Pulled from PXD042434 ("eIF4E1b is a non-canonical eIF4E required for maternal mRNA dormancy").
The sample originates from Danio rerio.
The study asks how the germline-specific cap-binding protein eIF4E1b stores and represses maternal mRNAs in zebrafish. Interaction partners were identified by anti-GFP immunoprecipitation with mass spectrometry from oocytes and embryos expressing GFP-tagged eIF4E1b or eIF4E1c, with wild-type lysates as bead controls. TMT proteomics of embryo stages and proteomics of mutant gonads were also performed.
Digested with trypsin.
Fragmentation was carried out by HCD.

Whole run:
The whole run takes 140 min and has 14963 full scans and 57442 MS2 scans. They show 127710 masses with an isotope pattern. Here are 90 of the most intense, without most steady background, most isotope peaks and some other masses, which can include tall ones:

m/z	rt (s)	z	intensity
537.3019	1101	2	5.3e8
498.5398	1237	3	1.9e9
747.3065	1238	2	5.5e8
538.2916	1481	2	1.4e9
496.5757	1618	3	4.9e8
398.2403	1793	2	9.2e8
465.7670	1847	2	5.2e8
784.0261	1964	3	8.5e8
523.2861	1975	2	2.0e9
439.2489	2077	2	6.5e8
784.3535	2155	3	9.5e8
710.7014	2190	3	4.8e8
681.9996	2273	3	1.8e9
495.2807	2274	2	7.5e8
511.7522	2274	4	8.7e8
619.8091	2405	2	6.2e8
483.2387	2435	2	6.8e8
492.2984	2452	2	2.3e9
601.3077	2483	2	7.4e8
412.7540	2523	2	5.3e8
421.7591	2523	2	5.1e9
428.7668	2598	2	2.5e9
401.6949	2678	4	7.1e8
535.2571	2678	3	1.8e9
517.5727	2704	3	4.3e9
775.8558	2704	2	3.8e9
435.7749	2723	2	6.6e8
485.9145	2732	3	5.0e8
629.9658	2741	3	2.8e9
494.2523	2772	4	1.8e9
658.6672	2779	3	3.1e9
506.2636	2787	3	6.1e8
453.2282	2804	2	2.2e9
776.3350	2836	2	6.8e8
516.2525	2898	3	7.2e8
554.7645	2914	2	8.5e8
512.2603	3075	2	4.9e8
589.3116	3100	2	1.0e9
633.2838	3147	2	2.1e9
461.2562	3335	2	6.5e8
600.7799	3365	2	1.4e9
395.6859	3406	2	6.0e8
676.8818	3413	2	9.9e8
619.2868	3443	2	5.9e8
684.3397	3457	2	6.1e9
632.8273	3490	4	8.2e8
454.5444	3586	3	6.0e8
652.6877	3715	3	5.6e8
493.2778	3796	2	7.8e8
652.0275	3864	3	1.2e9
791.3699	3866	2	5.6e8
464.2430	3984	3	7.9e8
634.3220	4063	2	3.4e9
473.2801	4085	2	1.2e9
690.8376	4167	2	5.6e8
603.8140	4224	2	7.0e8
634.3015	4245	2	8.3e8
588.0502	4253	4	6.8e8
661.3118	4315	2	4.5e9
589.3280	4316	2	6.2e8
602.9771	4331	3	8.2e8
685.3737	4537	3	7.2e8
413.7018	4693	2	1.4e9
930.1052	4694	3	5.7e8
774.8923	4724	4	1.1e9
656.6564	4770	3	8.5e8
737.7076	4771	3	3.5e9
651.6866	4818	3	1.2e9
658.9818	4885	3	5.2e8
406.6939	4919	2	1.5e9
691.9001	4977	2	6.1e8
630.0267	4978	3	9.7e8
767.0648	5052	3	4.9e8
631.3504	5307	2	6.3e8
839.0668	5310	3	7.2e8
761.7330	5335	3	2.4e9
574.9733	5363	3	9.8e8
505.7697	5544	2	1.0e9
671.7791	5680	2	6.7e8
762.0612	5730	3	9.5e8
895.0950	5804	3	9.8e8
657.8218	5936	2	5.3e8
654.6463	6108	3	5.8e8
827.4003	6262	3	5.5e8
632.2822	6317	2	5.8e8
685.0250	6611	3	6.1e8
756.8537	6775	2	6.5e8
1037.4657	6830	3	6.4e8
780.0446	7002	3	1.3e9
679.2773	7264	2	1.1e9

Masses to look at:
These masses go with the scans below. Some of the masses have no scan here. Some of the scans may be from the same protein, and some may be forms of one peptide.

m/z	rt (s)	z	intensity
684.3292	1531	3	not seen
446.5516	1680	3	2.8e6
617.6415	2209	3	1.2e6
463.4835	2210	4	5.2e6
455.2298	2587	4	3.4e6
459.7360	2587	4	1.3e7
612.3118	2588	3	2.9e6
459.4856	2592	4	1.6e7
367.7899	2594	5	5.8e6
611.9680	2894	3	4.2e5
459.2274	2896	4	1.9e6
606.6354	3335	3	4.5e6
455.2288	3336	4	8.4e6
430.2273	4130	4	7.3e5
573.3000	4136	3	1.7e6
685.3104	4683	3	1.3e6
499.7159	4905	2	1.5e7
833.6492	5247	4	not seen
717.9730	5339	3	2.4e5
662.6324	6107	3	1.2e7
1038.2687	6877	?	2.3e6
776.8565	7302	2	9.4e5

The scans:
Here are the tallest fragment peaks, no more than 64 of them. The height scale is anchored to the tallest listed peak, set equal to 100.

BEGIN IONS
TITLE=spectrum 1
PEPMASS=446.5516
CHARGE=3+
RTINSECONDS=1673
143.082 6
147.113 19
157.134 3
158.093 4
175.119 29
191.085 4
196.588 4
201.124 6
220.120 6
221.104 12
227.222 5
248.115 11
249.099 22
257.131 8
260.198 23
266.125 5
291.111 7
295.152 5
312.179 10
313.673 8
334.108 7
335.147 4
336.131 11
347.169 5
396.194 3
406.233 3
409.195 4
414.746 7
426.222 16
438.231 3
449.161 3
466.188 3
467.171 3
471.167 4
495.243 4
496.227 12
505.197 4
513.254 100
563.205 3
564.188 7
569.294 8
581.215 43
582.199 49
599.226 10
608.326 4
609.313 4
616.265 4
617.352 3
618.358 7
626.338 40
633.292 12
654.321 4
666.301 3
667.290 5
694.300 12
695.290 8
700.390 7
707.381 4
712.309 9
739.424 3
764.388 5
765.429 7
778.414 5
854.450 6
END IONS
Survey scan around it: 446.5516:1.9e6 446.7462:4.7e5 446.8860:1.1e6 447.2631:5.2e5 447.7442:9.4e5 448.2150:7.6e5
Rank 1: QHSMDILSNHR, firm
Peak assignments: 158.093 [y1-NH3], 175.119 [y1], 201.124 [int LS], 248.115 [b2-H2O], 249.099 [b2-NH3], 257.131 [y4^2+], 266.125 [b2], 291.111 [b5-H2O^2+], 295.152 [y2-NH3], 312.179 [y2], 313.673 [y5^2+], 334.108 [int SMD], 335.147 [b3-H2O], 336.131 [b3-NH3], 409.195 [y3-NH3], 426.222 [y3], 466.188 [b4-H2O], 467.171 [b4-NH3], 471.167 [int HSMD], 495.243 [y4-H2O], 496.227 [y4-NH3], 513.254 [y4], 581.215 [b5-H2O], 582.199 [b5-NH3], 599.226 [b5], 608.326 [y5-H2O], 609.313 [y5-NH3], 626.338 [y5], 694.300 [b6-H2O], 695.290 [b6-NH3], 712.309 [b6], 739.424 [y6], 854.450 [y7]

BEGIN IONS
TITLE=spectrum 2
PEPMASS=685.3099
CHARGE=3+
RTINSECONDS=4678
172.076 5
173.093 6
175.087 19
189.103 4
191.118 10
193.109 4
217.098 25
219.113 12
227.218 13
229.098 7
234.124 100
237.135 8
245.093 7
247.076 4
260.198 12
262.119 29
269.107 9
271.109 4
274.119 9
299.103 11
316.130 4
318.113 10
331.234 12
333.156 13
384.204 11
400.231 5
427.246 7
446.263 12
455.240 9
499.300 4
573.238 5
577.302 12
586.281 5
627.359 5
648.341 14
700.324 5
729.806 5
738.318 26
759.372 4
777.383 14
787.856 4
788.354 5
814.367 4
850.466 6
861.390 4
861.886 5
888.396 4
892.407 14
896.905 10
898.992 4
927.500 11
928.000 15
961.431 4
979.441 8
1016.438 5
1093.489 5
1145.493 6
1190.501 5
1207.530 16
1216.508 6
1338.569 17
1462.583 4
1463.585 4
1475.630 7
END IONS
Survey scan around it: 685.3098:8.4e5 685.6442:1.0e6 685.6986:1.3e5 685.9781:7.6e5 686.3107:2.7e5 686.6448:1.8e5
Rank 1: NFAFVHMNNSDEAMDAIK, firm
Peak assignments: 191.118 [int FA-CO], 219.113 [int FA], 234.124 [a2], 237.135 [int VH], 245.093 [b2-NH3], 247.076 [int MD], 260.198 [y2], 262.119 [b2], 269.107 [int HM], 316.130 [b3-NH3], 318.113 [int AMD], 331.234 [y3], 333.156 [b3], 384.204 [int FVH], 446.263 [y4], 455.240 [int AFVH], 577.302 [y5], 648.341 [y6], 729.806 [y13-NH3^2+], 738.318 [y13^2+], 759.372 [y7-H2O], 777.383 [y7], 787.856 [y14^2+], 788.354 [y14^2+ isotope], 861.390 [y15^2+], 861.886 [y15^2+ isotope], 888.396 [y16-NH3^2+], 892.407 [y8], 896.905 [y16^2+], 961.431 [b8], 979.441 [y9], 1093.489 [y10], 1145.493 [b10-NH3], 1190.501 [y11-NH3], 1207.530 [y11], 1338.569 [y12], 1475.630 [y13]

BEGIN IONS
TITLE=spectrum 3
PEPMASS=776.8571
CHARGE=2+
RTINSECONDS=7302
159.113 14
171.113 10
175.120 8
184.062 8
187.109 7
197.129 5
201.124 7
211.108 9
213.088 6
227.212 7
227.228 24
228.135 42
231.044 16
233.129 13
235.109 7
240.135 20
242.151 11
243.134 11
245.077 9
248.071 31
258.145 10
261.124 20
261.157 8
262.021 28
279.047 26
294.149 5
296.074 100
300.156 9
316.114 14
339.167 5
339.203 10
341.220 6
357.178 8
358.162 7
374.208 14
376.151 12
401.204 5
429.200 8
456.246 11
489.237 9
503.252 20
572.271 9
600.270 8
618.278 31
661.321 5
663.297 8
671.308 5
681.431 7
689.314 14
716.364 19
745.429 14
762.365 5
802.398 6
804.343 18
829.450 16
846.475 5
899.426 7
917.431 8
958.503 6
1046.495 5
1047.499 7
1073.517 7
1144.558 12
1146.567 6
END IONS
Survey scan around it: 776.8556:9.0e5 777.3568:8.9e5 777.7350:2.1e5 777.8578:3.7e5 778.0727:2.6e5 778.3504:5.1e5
Rank 1: VQIDPYLEDAIC[+45.9877]Q, good
Peak assignments: 211.108 [b2-NH3], 228.135 [b2], 279.047 [y2-NH3], 296.074 [y2], 300.156 [int DAI], 316.114 [int EDA], 341.220 [b3], 357.178 [int QID], 358.162 [int LED], 374.208 [int PYL], 376.151 [int DPY], 429.200 [int LEDA], 456.246 [b4], 489.237 [int IDPY], 503.252 [int PYLE], 618.278 [int PYLED], 689.314 [int PYLEDA], 716.364 [b6], 829.450 [b7], 1073.517 [b9], 1144.558 [b10]

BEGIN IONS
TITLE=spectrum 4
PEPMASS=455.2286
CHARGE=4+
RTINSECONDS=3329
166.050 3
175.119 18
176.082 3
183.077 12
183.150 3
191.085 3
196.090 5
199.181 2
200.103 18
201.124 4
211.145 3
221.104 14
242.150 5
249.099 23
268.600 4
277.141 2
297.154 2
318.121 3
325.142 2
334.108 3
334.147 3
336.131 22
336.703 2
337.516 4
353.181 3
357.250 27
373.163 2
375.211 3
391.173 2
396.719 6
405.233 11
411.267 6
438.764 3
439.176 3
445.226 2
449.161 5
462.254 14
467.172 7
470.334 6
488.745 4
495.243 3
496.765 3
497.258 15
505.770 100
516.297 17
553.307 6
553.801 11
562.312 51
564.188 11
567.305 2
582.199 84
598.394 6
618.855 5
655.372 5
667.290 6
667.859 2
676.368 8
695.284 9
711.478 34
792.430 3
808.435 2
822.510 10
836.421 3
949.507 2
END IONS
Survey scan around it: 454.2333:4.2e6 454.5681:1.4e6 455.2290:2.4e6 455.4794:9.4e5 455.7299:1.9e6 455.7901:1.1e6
Rank 1: (pyro)-QHSMDILSNHRPLMR, firm
Peak assignments: 175.119 [y1], 183.150 [int PL-CO], 201.124 [int LS], 211.145 [int PL], 221.104 [a2], 249.099 [b2], 318.121 [b3-H2O], 334.108 [int SMD], 336.131 [b3], 336.703 [y5^2+], 337.516 [y8^3+], 375.211 [y9^3+], 396.719 [y6-NH3^2+], 405.233 [y6^2+], 439.176 [a4], 449.161 [b4-H2O], 462.254 [y7^2+], 467.172 [b4], 495.243 [int SNHR], 496.765 [y8-H2O^2+], 497.258 [y8-NH3^2+], 505.770 [y8^2+], 516.297 [y4], 553.307 [y9-H2O^2+], 553.801 [y9-NH3^2+], 562.312 [y9^2+], 564.188 [b5-H2O], 582.199 [b5], 618.855 [y10^2+], 655.372 [y5-NH3], 667.290 [a6], 667.859 [y11-NH3^2+], 676.368 [y11^2+], 695.284 [b6], 792.430 [y6-NH3]

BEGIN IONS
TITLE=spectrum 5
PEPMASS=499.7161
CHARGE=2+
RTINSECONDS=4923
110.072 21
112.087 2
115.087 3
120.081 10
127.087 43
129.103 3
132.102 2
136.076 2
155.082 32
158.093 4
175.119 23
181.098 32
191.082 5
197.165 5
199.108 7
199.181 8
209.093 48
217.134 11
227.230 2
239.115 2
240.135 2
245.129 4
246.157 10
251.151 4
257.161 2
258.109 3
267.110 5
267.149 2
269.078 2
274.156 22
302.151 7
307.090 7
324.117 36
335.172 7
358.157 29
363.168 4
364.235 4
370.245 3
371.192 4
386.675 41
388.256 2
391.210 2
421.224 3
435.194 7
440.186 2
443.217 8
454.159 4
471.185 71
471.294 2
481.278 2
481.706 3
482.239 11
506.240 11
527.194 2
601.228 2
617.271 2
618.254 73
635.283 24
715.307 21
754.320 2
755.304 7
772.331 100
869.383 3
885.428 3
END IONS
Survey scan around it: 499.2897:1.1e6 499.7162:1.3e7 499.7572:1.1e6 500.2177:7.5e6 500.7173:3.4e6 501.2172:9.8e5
Rank 1: EPGPFFC[+45.9877]R, good
Peak assignments: 112.087 [imm(R-NH3)], 120.081 [imm(F)], 127.087 [int PG-CO], 155.082 [int PG], 158.093 [y1-NH3], 175.119 [y1], 199.108 [a2], 209.093 [b2-H2O], 217.134 [int PF-CO], 245.129 [int PF], 302.151 [int GPF], 307.090 [y2-NH3], 324.117 [y2], 358.157 [y5^2+], 363.168 [b4-H2O], 435.194 [y7^2+], 454.159 [y3-NH3], 471.185 [y3], 601.228 [y4-NH3], 618.254 [y4], 715.307 [y5], 755.304 [y6-NH3], 772.331 [y6], 869.383 [y7]

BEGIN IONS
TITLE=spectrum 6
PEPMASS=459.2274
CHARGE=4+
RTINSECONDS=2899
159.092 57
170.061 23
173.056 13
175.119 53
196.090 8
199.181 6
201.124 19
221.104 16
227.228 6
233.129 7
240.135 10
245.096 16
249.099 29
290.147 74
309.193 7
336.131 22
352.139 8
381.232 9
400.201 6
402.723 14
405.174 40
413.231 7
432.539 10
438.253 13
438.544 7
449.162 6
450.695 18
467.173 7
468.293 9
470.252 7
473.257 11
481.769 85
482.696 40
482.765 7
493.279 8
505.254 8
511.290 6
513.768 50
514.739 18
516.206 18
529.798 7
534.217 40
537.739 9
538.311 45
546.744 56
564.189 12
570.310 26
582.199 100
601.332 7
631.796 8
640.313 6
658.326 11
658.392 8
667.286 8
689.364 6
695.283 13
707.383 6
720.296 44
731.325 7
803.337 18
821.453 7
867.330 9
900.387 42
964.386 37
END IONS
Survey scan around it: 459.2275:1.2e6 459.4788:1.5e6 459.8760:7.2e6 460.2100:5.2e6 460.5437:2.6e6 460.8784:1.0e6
Compared with scan 4, the neutral mass is about 16.00 Da heavier. Shared peaks include scan 4's b2, b3, b4, b5, b6 and y1. Moved by the same mass, divided by the ion's charge: scan 4's y6^2+ to 413.231, y7^2+ to 470.252, y8^2+ to 513.768, y9^2+ to 570.310.
Rank 1: (pyro)-QHSMDILSNHRPLM(ox)R, firm
Peak assignments: 175.119 [y1], 221.104 [a2], 249.099 [b2], 336.131 [b3], 381.232 [y6-CH4SO^2+], 413.231 [y6^2+], 438.253 [y7-CH4SO^2+], 449.162 [b4-H2O], 467.173 [b4], 468.293 [y4-CH4SO], 470.252 [y7^2+], 481.769 [y8-CH4SO^2+], 505.254 [y8-NH3^2+], 513.768 [y8^2+], 538.311 [y9-CH4SO^2+], 564.189 [b5-H2O], 570.310 [y9^2+], 582.199 [b5], 667.286 [a6], 695.283 [b6]
Likely also present: DGIKPM(ox)WEDDR, charge 3, m/z 459.88; its peaks: 173.056 [b2], 290.147 [y2], 405.174 [y3], 511.290 [b5], 534.217 [y4], 658.326 [b6], 720.296 [y5], 867.330 [y6], 964.386 [y7]

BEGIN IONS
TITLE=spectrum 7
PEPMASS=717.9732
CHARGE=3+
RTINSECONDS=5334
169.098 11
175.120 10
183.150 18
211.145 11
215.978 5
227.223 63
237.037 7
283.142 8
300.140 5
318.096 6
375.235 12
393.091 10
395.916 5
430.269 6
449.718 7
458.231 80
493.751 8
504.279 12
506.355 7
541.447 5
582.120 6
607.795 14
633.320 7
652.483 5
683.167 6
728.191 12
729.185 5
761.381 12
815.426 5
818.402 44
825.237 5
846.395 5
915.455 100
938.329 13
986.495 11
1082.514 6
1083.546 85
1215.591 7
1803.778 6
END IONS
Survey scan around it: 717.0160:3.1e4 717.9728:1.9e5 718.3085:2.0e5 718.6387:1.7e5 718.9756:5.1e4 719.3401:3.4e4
Rank 1: C[+45.9877]SVC[+45.9877]NEPIMPAPGQEETVR, good
Peak assignments: 169.098 [int PA], 175.120 [y1], 183.150 [int PI-CO], 211.145 [int PI], 237.037 [b2], 283.142 [int PGQ], 300.140 [int MPA], 318.096 [b3-H2O], 375.235 [y3], 393.091 [int C[+45.9877]NE], 449.718 [y8-NH3^2+], 458.231 [y8^2+], 493.751 [y9^2+], 504.279 [y4], 582.120 [b5-NH3], 607.795 [y11^2+], 633.320 [y5], 728.191 [b6], 761.381 [y6], 818.402 [y7], 825.237 [b7], 915.455 [y8], 938.329 [b8], 986.495 [y9], 1083.546 [y10]

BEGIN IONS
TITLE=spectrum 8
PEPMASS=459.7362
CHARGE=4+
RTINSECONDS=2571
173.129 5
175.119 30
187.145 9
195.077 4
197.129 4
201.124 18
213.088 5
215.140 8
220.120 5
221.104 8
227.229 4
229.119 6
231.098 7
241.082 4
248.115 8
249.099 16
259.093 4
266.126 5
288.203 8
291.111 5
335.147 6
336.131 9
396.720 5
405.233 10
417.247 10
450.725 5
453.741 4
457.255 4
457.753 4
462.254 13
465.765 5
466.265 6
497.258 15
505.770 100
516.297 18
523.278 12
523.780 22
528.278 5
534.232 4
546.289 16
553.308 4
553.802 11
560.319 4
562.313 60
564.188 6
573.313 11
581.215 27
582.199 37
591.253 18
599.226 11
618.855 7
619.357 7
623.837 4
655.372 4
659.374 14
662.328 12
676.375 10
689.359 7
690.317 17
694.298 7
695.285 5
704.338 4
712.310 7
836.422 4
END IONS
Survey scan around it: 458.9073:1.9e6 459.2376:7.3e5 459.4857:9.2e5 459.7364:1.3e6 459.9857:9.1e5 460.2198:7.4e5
Rank 1: QHSMDILSNHRPLMR with an M+1 precursor, firm
Peak assignments: 173.129 [int LS-CO], 175.119 [y1], 201.124 [int LS], 229.119 [int DI], 248.115 [b2-H2O], 249.099 [b2-NH3], 266.126 [b2], 291.111 [b5-H2O^2+], 335.147 [b3-H2O], 336.131 [b3-NH3], 396.720 [y6-NH3^2+], 405.233 [y6^2+], 453.741 [y7-NH3^2+], 462.254 [y7^2+], 497.258 [y8-NH3^2+], 505.770 [y8^2+], 516.297 [y4], 553.308 [y9-H2O^2+], 553.802 [y9-NH3^2+], 562.313 [y9^2+], 581.215 [b5-H2O], 582.199 [b5-NH3], 599.226 [b5], 618.855 [y10^2+], 619.357 [y10^2+ isotope], 655.372 [y5-NH3], 676.375 [y11^2+], 694.298 [b6-H2O], 695.285 [b6-NH3], 712.310 [b6]

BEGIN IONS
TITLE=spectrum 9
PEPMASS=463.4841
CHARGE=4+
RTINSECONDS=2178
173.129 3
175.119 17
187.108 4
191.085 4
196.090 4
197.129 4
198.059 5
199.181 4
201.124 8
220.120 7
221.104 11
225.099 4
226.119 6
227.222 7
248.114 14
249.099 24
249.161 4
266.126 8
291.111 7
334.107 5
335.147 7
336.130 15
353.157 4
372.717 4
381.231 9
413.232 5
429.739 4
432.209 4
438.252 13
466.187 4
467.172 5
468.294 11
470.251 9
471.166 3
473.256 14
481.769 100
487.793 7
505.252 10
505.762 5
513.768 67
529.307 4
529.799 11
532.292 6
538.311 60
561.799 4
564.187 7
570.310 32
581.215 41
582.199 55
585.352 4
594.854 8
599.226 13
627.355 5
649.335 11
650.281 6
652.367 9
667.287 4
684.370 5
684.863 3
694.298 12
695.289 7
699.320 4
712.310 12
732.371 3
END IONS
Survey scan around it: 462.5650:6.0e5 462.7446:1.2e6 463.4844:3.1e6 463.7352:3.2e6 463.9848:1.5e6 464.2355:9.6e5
Against scan 6, the neutral mass is about 17.03 Da heavier. The peaks in common include that scan's y1, y6^2+, y7^2+, y8^2+ and y9^2+. Moved by the same mass: that scan's b2 to 266.126, b3 to 353.157, b5 to 599.226, b6 to 712.310.
Rank 1: QHSMDILSNHRPLM(ox)R, firm
Peak assignments: 173.129 [int LS-CO], 175.119 [y1], 201.124 [int LS], 225.099 [int HS], 248.114 [b2-H2O], 249.099 [b2-NH3], 266.126 [b2], 291.111 [b5-H2O^2+], 334.107 [int SMD], 335.147 [b3-H2O], 336.130 [b3-NH3], 353.157 [b3], 381.231 [y6-CH4SO^2+], 413.232 [y6^2+], 438.252 [y7-CH4SO^2+], 466.187 [b4-H2O], 467.172 [b4-NH3], 468.294 [y4-CH4SO], 470.251 [y7^2+], 471.166 [int HSMD], 481.769 [y8-CH4SO^2+], 505.252 [y8-NH3^2+], 513.768 [y8^2+], 532.292 [y4], 538.311 [y9-CH4SO^2+], 561.799 [y9-NH3^2+], 570.310 [y9^2+], 581.215 [b5-H2O], 582.199 [b5-NH3], 599.226 [b5], 652.367 [y11-CH4SO^2+], 684.370 [y11^2+], 694.298 [b6-H2O], 695.289 [b6-NH3], 712.310 [b6]

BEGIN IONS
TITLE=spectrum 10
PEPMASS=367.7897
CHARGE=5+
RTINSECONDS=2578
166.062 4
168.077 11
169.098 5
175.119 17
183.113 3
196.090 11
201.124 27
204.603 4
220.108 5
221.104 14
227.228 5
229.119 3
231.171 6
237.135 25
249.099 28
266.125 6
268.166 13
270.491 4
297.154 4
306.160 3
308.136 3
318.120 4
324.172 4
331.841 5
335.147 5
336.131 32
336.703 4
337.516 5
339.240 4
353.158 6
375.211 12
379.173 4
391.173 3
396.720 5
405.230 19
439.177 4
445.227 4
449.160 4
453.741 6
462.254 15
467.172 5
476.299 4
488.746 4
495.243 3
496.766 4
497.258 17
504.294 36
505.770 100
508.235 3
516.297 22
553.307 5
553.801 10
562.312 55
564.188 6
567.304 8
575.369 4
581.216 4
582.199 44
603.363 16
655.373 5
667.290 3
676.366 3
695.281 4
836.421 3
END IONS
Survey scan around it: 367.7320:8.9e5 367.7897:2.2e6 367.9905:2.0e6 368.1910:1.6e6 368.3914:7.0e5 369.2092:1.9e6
Compared with scan 9, the neutral mass is about 16.00 Da lighter. The peaks in common include that scan's b2, b3 and y1. Moved by the same mass, divided by the ion's charge: scan 9's y4 to 516.297, y6^2+ to 405.230, y7^2+ to 462.254, y8^2+ to 505.770, y9^2+ to 562.312.
Rank 1: QHSMDILSNHRPLMR, firm
Peak assignments: 168.077 [b3-H2O^2+], 175.119 [y1], 183.113 [int LS-H2O], 201.124 [int LS], 229.119 [int DI], 249.099 [b2-NH3], 266.125 [b2], 270.491 [y6^3+], 306.160 [y2], 335.147 [b3-H2O], 336.131 [b3-NH3], 336.703 [y5^2+], 337.516 [y8^3+], 353.158 [b3], 375.211 [y9^3+], 396.720 [y6-NH3^2+], 405.230 [y6^2+], 453.741 [y7-NH3^2+], 462.254 [y7^2+], 467.172 [b4-NH3], 495.243 [int SNHR], 496.766 [y8-H2O^2+], 497.258 [y8-NH3^2+], 505.770 [y8^2+], 516.297 [y4], 553.307 [y9-H2O^2+], 553.801 [y9-NH3^2+], 562.312 [y9^2+], 581.216 [b5-H2O], 582.199 [b5-NH3], 655.373 [y5-NH3], 676.366 [y11^2+], 695.281 [b6-NH3]

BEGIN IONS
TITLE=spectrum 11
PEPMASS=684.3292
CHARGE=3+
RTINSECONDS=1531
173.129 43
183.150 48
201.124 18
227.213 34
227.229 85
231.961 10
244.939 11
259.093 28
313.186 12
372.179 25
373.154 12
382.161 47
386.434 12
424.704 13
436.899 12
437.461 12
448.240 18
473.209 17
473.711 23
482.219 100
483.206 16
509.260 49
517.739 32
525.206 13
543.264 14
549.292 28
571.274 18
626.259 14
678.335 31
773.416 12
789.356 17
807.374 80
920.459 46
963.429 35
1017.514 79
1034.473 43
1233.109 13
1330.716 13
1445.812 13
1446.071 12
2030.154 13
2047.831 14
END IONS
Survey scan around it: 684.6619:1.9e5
Rank 1: SLHTHTNGDAPIEETTAEK, firm
Peak assignments: 173.129 [a2], 201.124 [b2], 259.093 [int EE], 372.179 [int IEE], 424.704 [b8^2+], 448.240 [y4], 473.209 [b9-H2O^2+], 473.711 [b9-NH3^2+], 482.219 [b9^2+], 509.260 [y9^2+], 517.739 [b10^2+], 549.292 [y5], 678.335 [y6], 789.356 [y7-H2O], 807.374 [y7], 920.459 [y8], 963.429 [b9], 1017.514 [y9], 1034.473 [b10]

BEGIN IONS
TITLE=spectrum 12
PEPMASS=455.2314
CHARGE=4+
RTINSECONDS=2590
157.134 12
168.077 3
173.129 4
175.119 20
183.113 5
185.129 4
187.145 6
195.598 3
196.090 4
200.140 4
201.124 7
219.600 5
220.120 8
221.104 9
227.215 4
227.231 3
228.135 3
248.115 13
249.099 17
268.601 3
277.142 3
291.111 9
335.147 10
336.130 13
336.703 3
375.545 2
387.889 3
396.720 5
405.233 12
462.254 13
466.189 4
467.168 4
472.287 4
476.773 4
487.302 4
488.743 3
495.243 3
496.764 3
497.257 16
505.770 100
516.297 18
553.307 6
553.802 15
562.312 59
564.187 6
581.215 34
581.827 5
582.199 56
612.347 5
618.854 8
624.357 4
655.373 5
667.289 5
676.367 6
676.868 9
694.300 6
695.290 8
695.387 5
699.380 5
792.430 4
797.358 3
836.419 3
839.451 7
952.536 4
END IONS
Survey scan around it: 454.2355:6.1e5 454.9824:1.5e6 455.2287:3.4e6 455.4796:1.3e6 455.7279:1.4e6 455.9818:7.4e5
The same precursor as scan 4, but 12 min earlier. Shared peaks include scan 4's y4, y5^2+, y6^2+, y7^2+, y8^2+, y9^2+, y10^2+ and y11^2+.
Rank 1: (pyro)-QHSMDILSNHRPLMR, good
Peak assignments: 173.129 [int LS-CO], 175.119 [y1], 183.113 [int LS-H2O], 201.124 [int LS], 221.104 [a2], 249.099 [b2], 336.130 [b3], 336.703 [y5^2+], 396.720 [y6-NH3^2+], 405.233 [y6^2+], 462.254 [y7^2+], 467.168 [b4], 495.243 [int SNHR], 496.764 [y8-H2O^2+], 497.257 [y8-NH3^2+], 505.770 [y8^2+], 516.297 [y4], 553.307 [y9-H2O^2+], 553.802 [y9-NH3^2+], 562.312 [y9^2+], 564.187 [b5-H2O], 582.199 [b5], 618.854 [y10^2+], 655.373 [y5-NH3], 676.367 [y11^2+], 676.868 [y11^2+ isotope], 792.430 [y6-NH3]

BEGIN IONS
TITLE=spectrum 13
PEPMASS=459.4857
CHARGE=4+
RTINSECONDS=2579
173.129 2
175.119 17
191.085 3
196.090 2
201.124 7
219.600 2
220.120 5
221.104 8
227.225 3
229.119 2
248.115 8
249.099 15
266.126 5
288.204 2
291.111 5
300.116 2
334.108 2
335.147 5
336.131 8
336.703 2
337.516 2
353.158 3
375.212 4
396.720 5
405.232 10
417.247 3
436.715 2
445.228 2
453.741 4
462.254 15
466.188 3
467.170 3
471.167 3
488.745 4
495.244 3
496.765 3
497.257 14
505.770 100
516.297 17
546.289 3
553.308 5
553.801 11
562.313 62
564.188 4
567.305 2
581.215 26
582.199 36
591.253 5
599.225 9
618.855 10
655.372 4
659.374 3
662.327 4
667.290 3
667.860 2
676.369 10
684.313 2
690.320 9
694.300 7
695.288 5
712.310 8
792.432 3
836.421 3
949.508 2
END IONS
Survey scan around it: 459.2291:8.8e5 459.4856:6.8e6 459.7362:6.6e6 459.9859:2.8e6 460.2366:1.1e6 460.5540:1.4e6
The same neutral mass as scan 10, at another charge and at about the same time. Shared peaks include scan 10's y5^2+, y6^2+, y7^2+, y8^2+, y8^3+, y9^2+, y9^3+ and y11^2+.
Rank 1: QHSMDILSNHRPLMR, firm
Peak assignments: 173.129 [int LS-CO], 175.119 [y1], 201.124 [int LS], 229.119 [int DI], 248.115 [b2-H2O], 249.099 [b2-NH3], 266.126 [b2], 291.111 [b5-H2O^2+], 300.116 [b5^2+], 334.108 [int SMD], 335.147 [b3-H2O], 336.131 [b3-NH3], 336.703 [y5^2+], 337.516 [y8^3+], 353.158 [b3], 375.212 [y9^3+], 396.720 [y6-NH3^2+], 405.232 [y6^2+], 453.741 [y7-NH3^2+], 462.254 [y7^2+], 466.188 [b4-H2O], 467.170 [b4-NH3], 471.167 [int HSMD], 495.244 [int SNHR], 496.765 [y8-H2O^2+], 497.257 [y8-NH3^2+], 505.770 [y8^2+], 516.297 [y4], 553.308 [y9-H2O^2+], 553.801 [y9-NH3^2+], 562.313 [y9^2+], 581.215 [b5-H2O], 582.199 [b5-NH3], 599.225 [b5], 618.855 [y10^2+], 655.372 [y5-NH3], 667.860 [y11-NH3^2+], 676.369 [y11^2+], 684.313 [a6], 694.300 [b6-H2O], 695.288 [b6-NH3], 712.310 [b6], 792.432 [y6-NH3]

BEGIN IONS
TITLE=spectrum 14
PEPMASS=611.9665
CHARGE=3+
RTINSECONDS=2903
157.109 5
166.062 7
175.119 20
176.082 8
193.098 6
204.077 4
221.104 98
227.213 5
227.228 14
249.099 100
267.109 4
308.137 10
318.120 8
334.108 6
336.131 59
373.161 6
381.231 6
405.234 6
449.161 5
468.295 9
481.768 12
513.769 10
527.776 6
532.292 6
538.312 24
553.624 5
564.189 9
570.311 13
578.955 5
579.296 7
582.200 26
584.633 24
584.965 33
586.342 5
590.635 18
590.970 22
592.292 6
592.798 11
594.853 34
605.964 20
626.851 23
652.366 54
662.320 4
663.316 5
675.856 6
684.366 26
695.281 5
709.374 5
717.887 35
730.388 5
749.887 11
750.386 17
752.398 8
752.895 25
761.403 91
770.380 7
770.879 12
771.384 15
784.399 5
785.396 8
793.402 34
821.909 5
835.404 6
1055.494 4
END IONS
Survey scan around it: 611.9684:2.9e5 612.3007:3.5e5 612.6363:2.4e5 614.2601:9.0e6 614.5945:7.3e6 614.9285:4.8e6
The same neutral mass as scan 6, in a different charge state and at about the same time. The peaks in common include that scan's b2, b3, b5, b6, y1, y8^2+ and y9^2+.
Rank 1: (pyro)-QHSMDILSNHRPLM(ox)R, firm
Peak assignments: 157.109 [y1-H2O], 175.119 [y1], 221.104 [a2], 249.099 [b2], 308.137 [a3], 318.120 [b3-H2O], 334.108 [int SMD], 336.131 [b3], 449.161 [b4-H2O], 468.295 [y4-CH4SO], 481.768 [y8-CH4SO^2+], 513.769 [y8^2+], 532.292 [y4], 538.312 [y9-CH4SO^2+], 564.189 [b5-H2O], 570.311 [y9^2+], 582.200 [b5], 590.635 [prec-CH4SO^3+], 590.970 [prec-CH4SO^3+ isotope], 594.853 [y10-CH4SO^2+], 605.964 [prec-H2O^3+], 626.851 [y10^2+], 652.366 [y11-CH4SO^2+], 675.856 [y11-NH3^2+], 684.366 [y11^2+], 695.281 [b6], 717.887 [y12-CH4SO^2+], 749.887 [y12^2+], 750.386 [y12^2+ isotope], 761.403 [y13-CH4SO^2+], 784.399 [y13-H2O^2+], 793.402 [y13^2+]

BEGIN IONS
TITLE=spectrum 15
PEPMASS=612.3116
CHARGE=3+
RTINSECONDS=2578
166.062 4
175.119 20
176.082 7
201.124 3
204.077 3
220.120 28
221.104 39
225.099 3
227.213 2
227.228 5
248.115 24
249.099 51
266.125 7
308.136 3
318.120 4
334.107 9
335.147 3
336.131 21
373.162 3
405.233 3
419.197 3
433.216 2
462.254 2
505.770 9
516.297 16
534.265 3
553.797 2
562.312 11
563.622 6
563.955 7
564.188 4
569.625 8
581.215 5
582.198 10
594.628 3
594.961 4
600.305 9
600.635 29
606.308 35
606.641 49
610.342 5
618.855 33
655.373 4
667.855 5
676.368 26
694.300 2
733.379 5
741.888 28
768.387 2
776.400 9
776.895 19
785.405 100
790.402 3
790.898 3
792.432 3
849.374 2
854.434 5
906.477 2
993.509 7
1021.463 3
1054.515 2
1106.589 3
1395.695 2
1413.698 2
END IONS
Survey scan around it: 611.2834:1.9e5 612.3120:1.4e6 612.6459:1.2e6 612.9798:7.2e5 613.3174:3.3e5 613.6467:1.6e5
Same neutral mass as scan 13, at another charge and at about the same time. Recurring here: scan 13's y1, y4, y6^2+, y7^2+, y8^2+, y9^2+, y10^2+ and y11^2+.
Rank 1: QHSMDILSNHRPLMR, firm
Peak assignments: 175.119 [y1], 201.124 [int LS], 225.099 [int HS], 248.115 [b2-H2O], 249.099 [b2-NH3], 266.125 [b2], 334.107 [int SMD], 335.147 [b3-H2O], 336.131 [b3-NH3], 405.233 [y6^2+], 462.254 [y7^2+], 505.770 [y8^2+], 516.297 [y4], 553.797 [y9-NH3^2+], 562.312 [y9^2+], 569.625 [y14^3+], 581.215 [b5-H2O], 582.198 [b5-NH3], 606.308 [prec-H2O^3+], 606.641 [prec-NH3^3+], 610.342 [y10-NH3^2+], 618.855 [y10^2+], 655.373 [y5-NH3], 667.855 [y11-NH3^2+], 676.368 [y11^2+], 694.300 [b6-H2O], 733.379 [y12-NH3^2+], 741.888 [y12^2+], 776.400 [y13-H2O^2+], 776.895 [y13-NH3^2+], 785.405 [y13^2+], 792.432 [y6-NH3], 906.477 [y7-NH3], 993.509 [y8-NH3], 1106.589 [y9-NH3]

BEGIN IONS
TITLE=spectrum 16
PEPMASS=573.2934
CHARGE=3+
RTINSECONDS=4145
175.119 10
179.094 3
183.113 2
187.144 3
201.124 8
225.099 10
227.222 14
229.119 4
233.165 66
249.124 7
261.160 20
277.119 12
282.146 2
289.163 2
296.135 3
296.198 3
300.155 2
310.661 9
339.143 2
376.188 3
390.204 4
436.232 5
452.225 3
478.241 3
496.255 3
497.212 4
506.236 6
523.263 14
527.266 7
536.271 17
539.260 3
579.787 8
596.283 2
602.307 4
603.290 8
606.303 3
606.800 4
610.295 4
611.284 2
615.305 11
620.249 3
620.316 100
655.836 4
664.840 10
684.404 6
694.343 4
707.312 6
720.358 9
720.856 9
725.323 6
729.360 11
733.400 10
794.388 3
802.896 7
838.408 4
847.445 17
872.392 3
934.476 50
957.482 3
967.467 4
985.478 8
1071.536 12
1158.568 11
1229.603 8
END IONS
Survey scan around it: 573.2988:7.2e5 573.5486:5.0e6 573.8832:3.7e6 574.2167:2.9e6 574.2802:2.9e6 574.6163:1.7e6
Rank 1: LFEVASHSNIPSFNR, firm
Peak assignments: 175.119 [y1], 201.124 [int EV-CO], 225.099 [int SH], 229.119 [int EV], 233.165 [a2], 249.124 [int FE-CO], 261.160 [b2], 277.119 [int FE], 282.146 [int EVA-H2O], 289.163 [y2], 296.135 [int ASH], 300.155 [int EVA], 310.661 [y5^2+], 339.143 [int HSN], 376.188 [int FEV], 390.204 [b3], 436.232 [y3], 452.225 [int HSNI], 506.236 [y4-NH3], 523.263 [y4], 527.266 [y9-H2O^2+], 536.271 [y9^2+], 579.787 [y10^2+], 602.307 [y5-H2O], 603.290 [y5-NH3], 606.303 [y11-H2O^2+], 606.800 [y11-H2O^2+ isotope], 615.305 [y11^2+], 620.316 [y5], 655.836 [y12-H2O^2+], 664.840 [y12^2+], 720.358 [y13-H2O^2+], 720.856 [y13-H2O^2+ isotope], 729.360 [y13^2+], 733.400 [y6], 794.388 [y14-NH3^2+], 802.896 [y14^2+], 847.445 [y7], 934.476 [y8], 957.482 [a9], 967.467 [b9-H2O], 985.478 [b9], 1071.536 [y9], 1158.568 [y10], 1229.603 [y11]

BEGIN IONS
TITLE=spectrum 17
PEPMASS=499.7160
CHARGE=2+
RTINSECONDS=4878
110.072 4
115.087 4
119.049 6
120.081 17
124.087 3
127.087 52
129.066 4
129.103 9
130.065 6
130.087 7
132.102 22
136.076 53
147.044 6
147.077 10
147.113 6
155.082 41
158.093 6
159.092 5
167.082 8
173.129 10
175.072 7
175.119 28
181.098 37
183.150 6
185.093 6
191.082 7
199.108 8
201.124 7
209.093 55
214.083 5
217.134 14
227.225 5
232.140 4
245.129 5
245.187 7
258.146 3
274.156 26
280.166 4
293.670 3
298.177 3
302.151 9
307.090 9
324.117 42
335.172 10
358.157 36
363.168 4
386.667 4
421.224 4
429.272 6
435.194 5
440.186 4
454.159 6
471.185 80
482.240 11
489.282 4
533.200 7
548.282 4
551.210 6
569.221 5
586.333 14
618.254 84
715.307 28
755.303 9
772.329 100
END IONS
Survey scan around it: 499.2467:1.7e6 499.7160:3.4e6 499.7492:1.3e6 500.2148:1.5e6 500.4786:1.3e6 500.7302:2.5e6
Same precursor as scan 5. Recurring here: that scan's y1, y2, y3, y4, y5, y5^2+, y6 and y7^2+.
Rank 1: EPGPFFC[+45.9877]R, good
Peak assignments: 120.081 [imm(F)], 127.087 [int PG-CO], 155.082 [int PG], 158.093 [y1-NH3], 175.119 [y1], 199.108 [a2], 209.093 [b2-H2O], 217.134 [int PF-CO], 245.129 [int PF], 302.151 [int GPF], 307.090 [y2-NH3], 324.117 [y2], 358.157 [y5^2+], 363.168 [b4-H2O], 386.667 [y6^2+], 435.194 [y7^2+], 454.159 [y3-NH3], 471.185 [y3], 618.254 [y4], 715.307 [y5], 755.303 [y6-NH3], 772.329 [y6]

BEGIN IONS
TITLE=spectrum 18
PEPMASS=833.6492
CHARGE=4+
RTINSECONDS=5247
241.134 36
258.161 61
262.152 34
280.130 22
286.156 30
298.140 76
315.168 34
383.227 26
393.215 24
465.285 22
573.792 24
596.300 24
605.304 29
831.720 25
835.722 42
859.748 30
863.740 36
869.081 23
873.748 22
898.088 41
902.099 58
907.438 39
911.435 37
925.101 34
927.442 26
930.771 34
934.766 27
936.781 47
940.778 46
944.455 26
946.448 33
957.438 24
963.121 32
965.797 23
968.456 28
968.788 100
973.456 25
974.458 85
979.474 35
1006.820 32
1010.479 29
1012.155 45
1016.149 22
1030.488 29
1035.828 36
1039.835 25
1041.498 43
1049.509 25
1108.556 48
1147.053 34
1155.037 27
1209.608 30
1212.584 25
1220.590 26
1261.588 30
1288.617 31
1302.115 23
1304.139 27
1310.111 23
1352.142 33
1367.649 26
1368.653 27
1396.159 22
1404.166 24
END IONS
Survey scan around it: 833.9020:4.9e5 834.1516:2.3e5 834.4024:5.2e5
Rank 1: no peptide assigned

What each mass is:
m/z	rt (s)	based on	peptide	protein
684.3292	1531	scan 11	SLHTHTNGDAPIEETTAEK	rrp1
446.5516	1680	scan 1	QHSMDILSNHR	cpeb1
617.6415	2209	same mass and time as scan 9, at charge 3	QHSMDILSNHRPLM(ox)R	cpeb1
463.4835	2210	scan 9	QHSMDILSNHRPLM(ox)R	cpeb1
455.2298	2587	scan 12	(pyro)-QHSMDILSNHRPLMR	cpeb1
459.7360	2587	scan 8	QHSMDILSNHRPLMR with an M+1 precursor	cpeb1
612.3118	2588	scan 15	QHSMDILSNHRPLMR	cpeb1
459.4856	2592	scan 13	QHSMDILSNHRPLMR	cpeb1
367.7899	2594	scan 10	QHSMDILSNHRPLMR	cpeb1
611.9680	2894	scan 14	(pyro)-QHSMDILSNHRPLM(ox)R	cpeb1
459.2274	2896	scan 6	(pyro)-QHSMDILSNHRPLM(ox)R	cpeb1
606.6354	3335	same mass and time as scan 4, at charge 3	(pyro)-QHSMDILSNHRPLMR	cpeb1
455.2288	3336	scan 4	(pyro)-QHSMDILSNHRPLMR	cpeb1
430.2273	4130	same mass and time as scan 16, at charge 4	LFEVASHSNIPSFNR	rrp1
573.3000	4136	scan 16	LFEVASHSNIPSFNR	rrp1
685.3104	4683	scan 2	NFAFVHMNNSDEAMDAIK	rbm4.3
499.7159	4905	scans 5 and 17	EPGPFFC[+45.9877]R	cpeb1
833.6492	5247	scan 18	unknown	-
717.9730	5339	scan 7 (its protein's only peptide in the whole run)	C[+45.9877]SVC[+45.9877]NEPIMPAPGQEETVR	lpp (rests on one peptide)
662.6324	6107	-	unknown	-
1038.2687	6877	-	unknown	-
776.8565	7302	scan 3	VQIDPYLEDAIC[+45.9877]Q	cpeb1

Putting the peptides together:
- Scans 1, 3, 4, 5, 6, 8, 9, 10, 12, 13, 14, 15 and 17: 4 peptides of Cytoplasmic polyadenylation element-binding protein 1 (cpeb1, Q9YGX5). These scans cover residues 497-509, 514-521 and 537-551 of its 559 residues.
- Scans 11 and 16: 2 peptides of Ribosomal RNA processing protein 1 homolog A (rrp1, A0A8M9QJV2). These scans cover residues 282-296 and 467-485 of its 647 residues.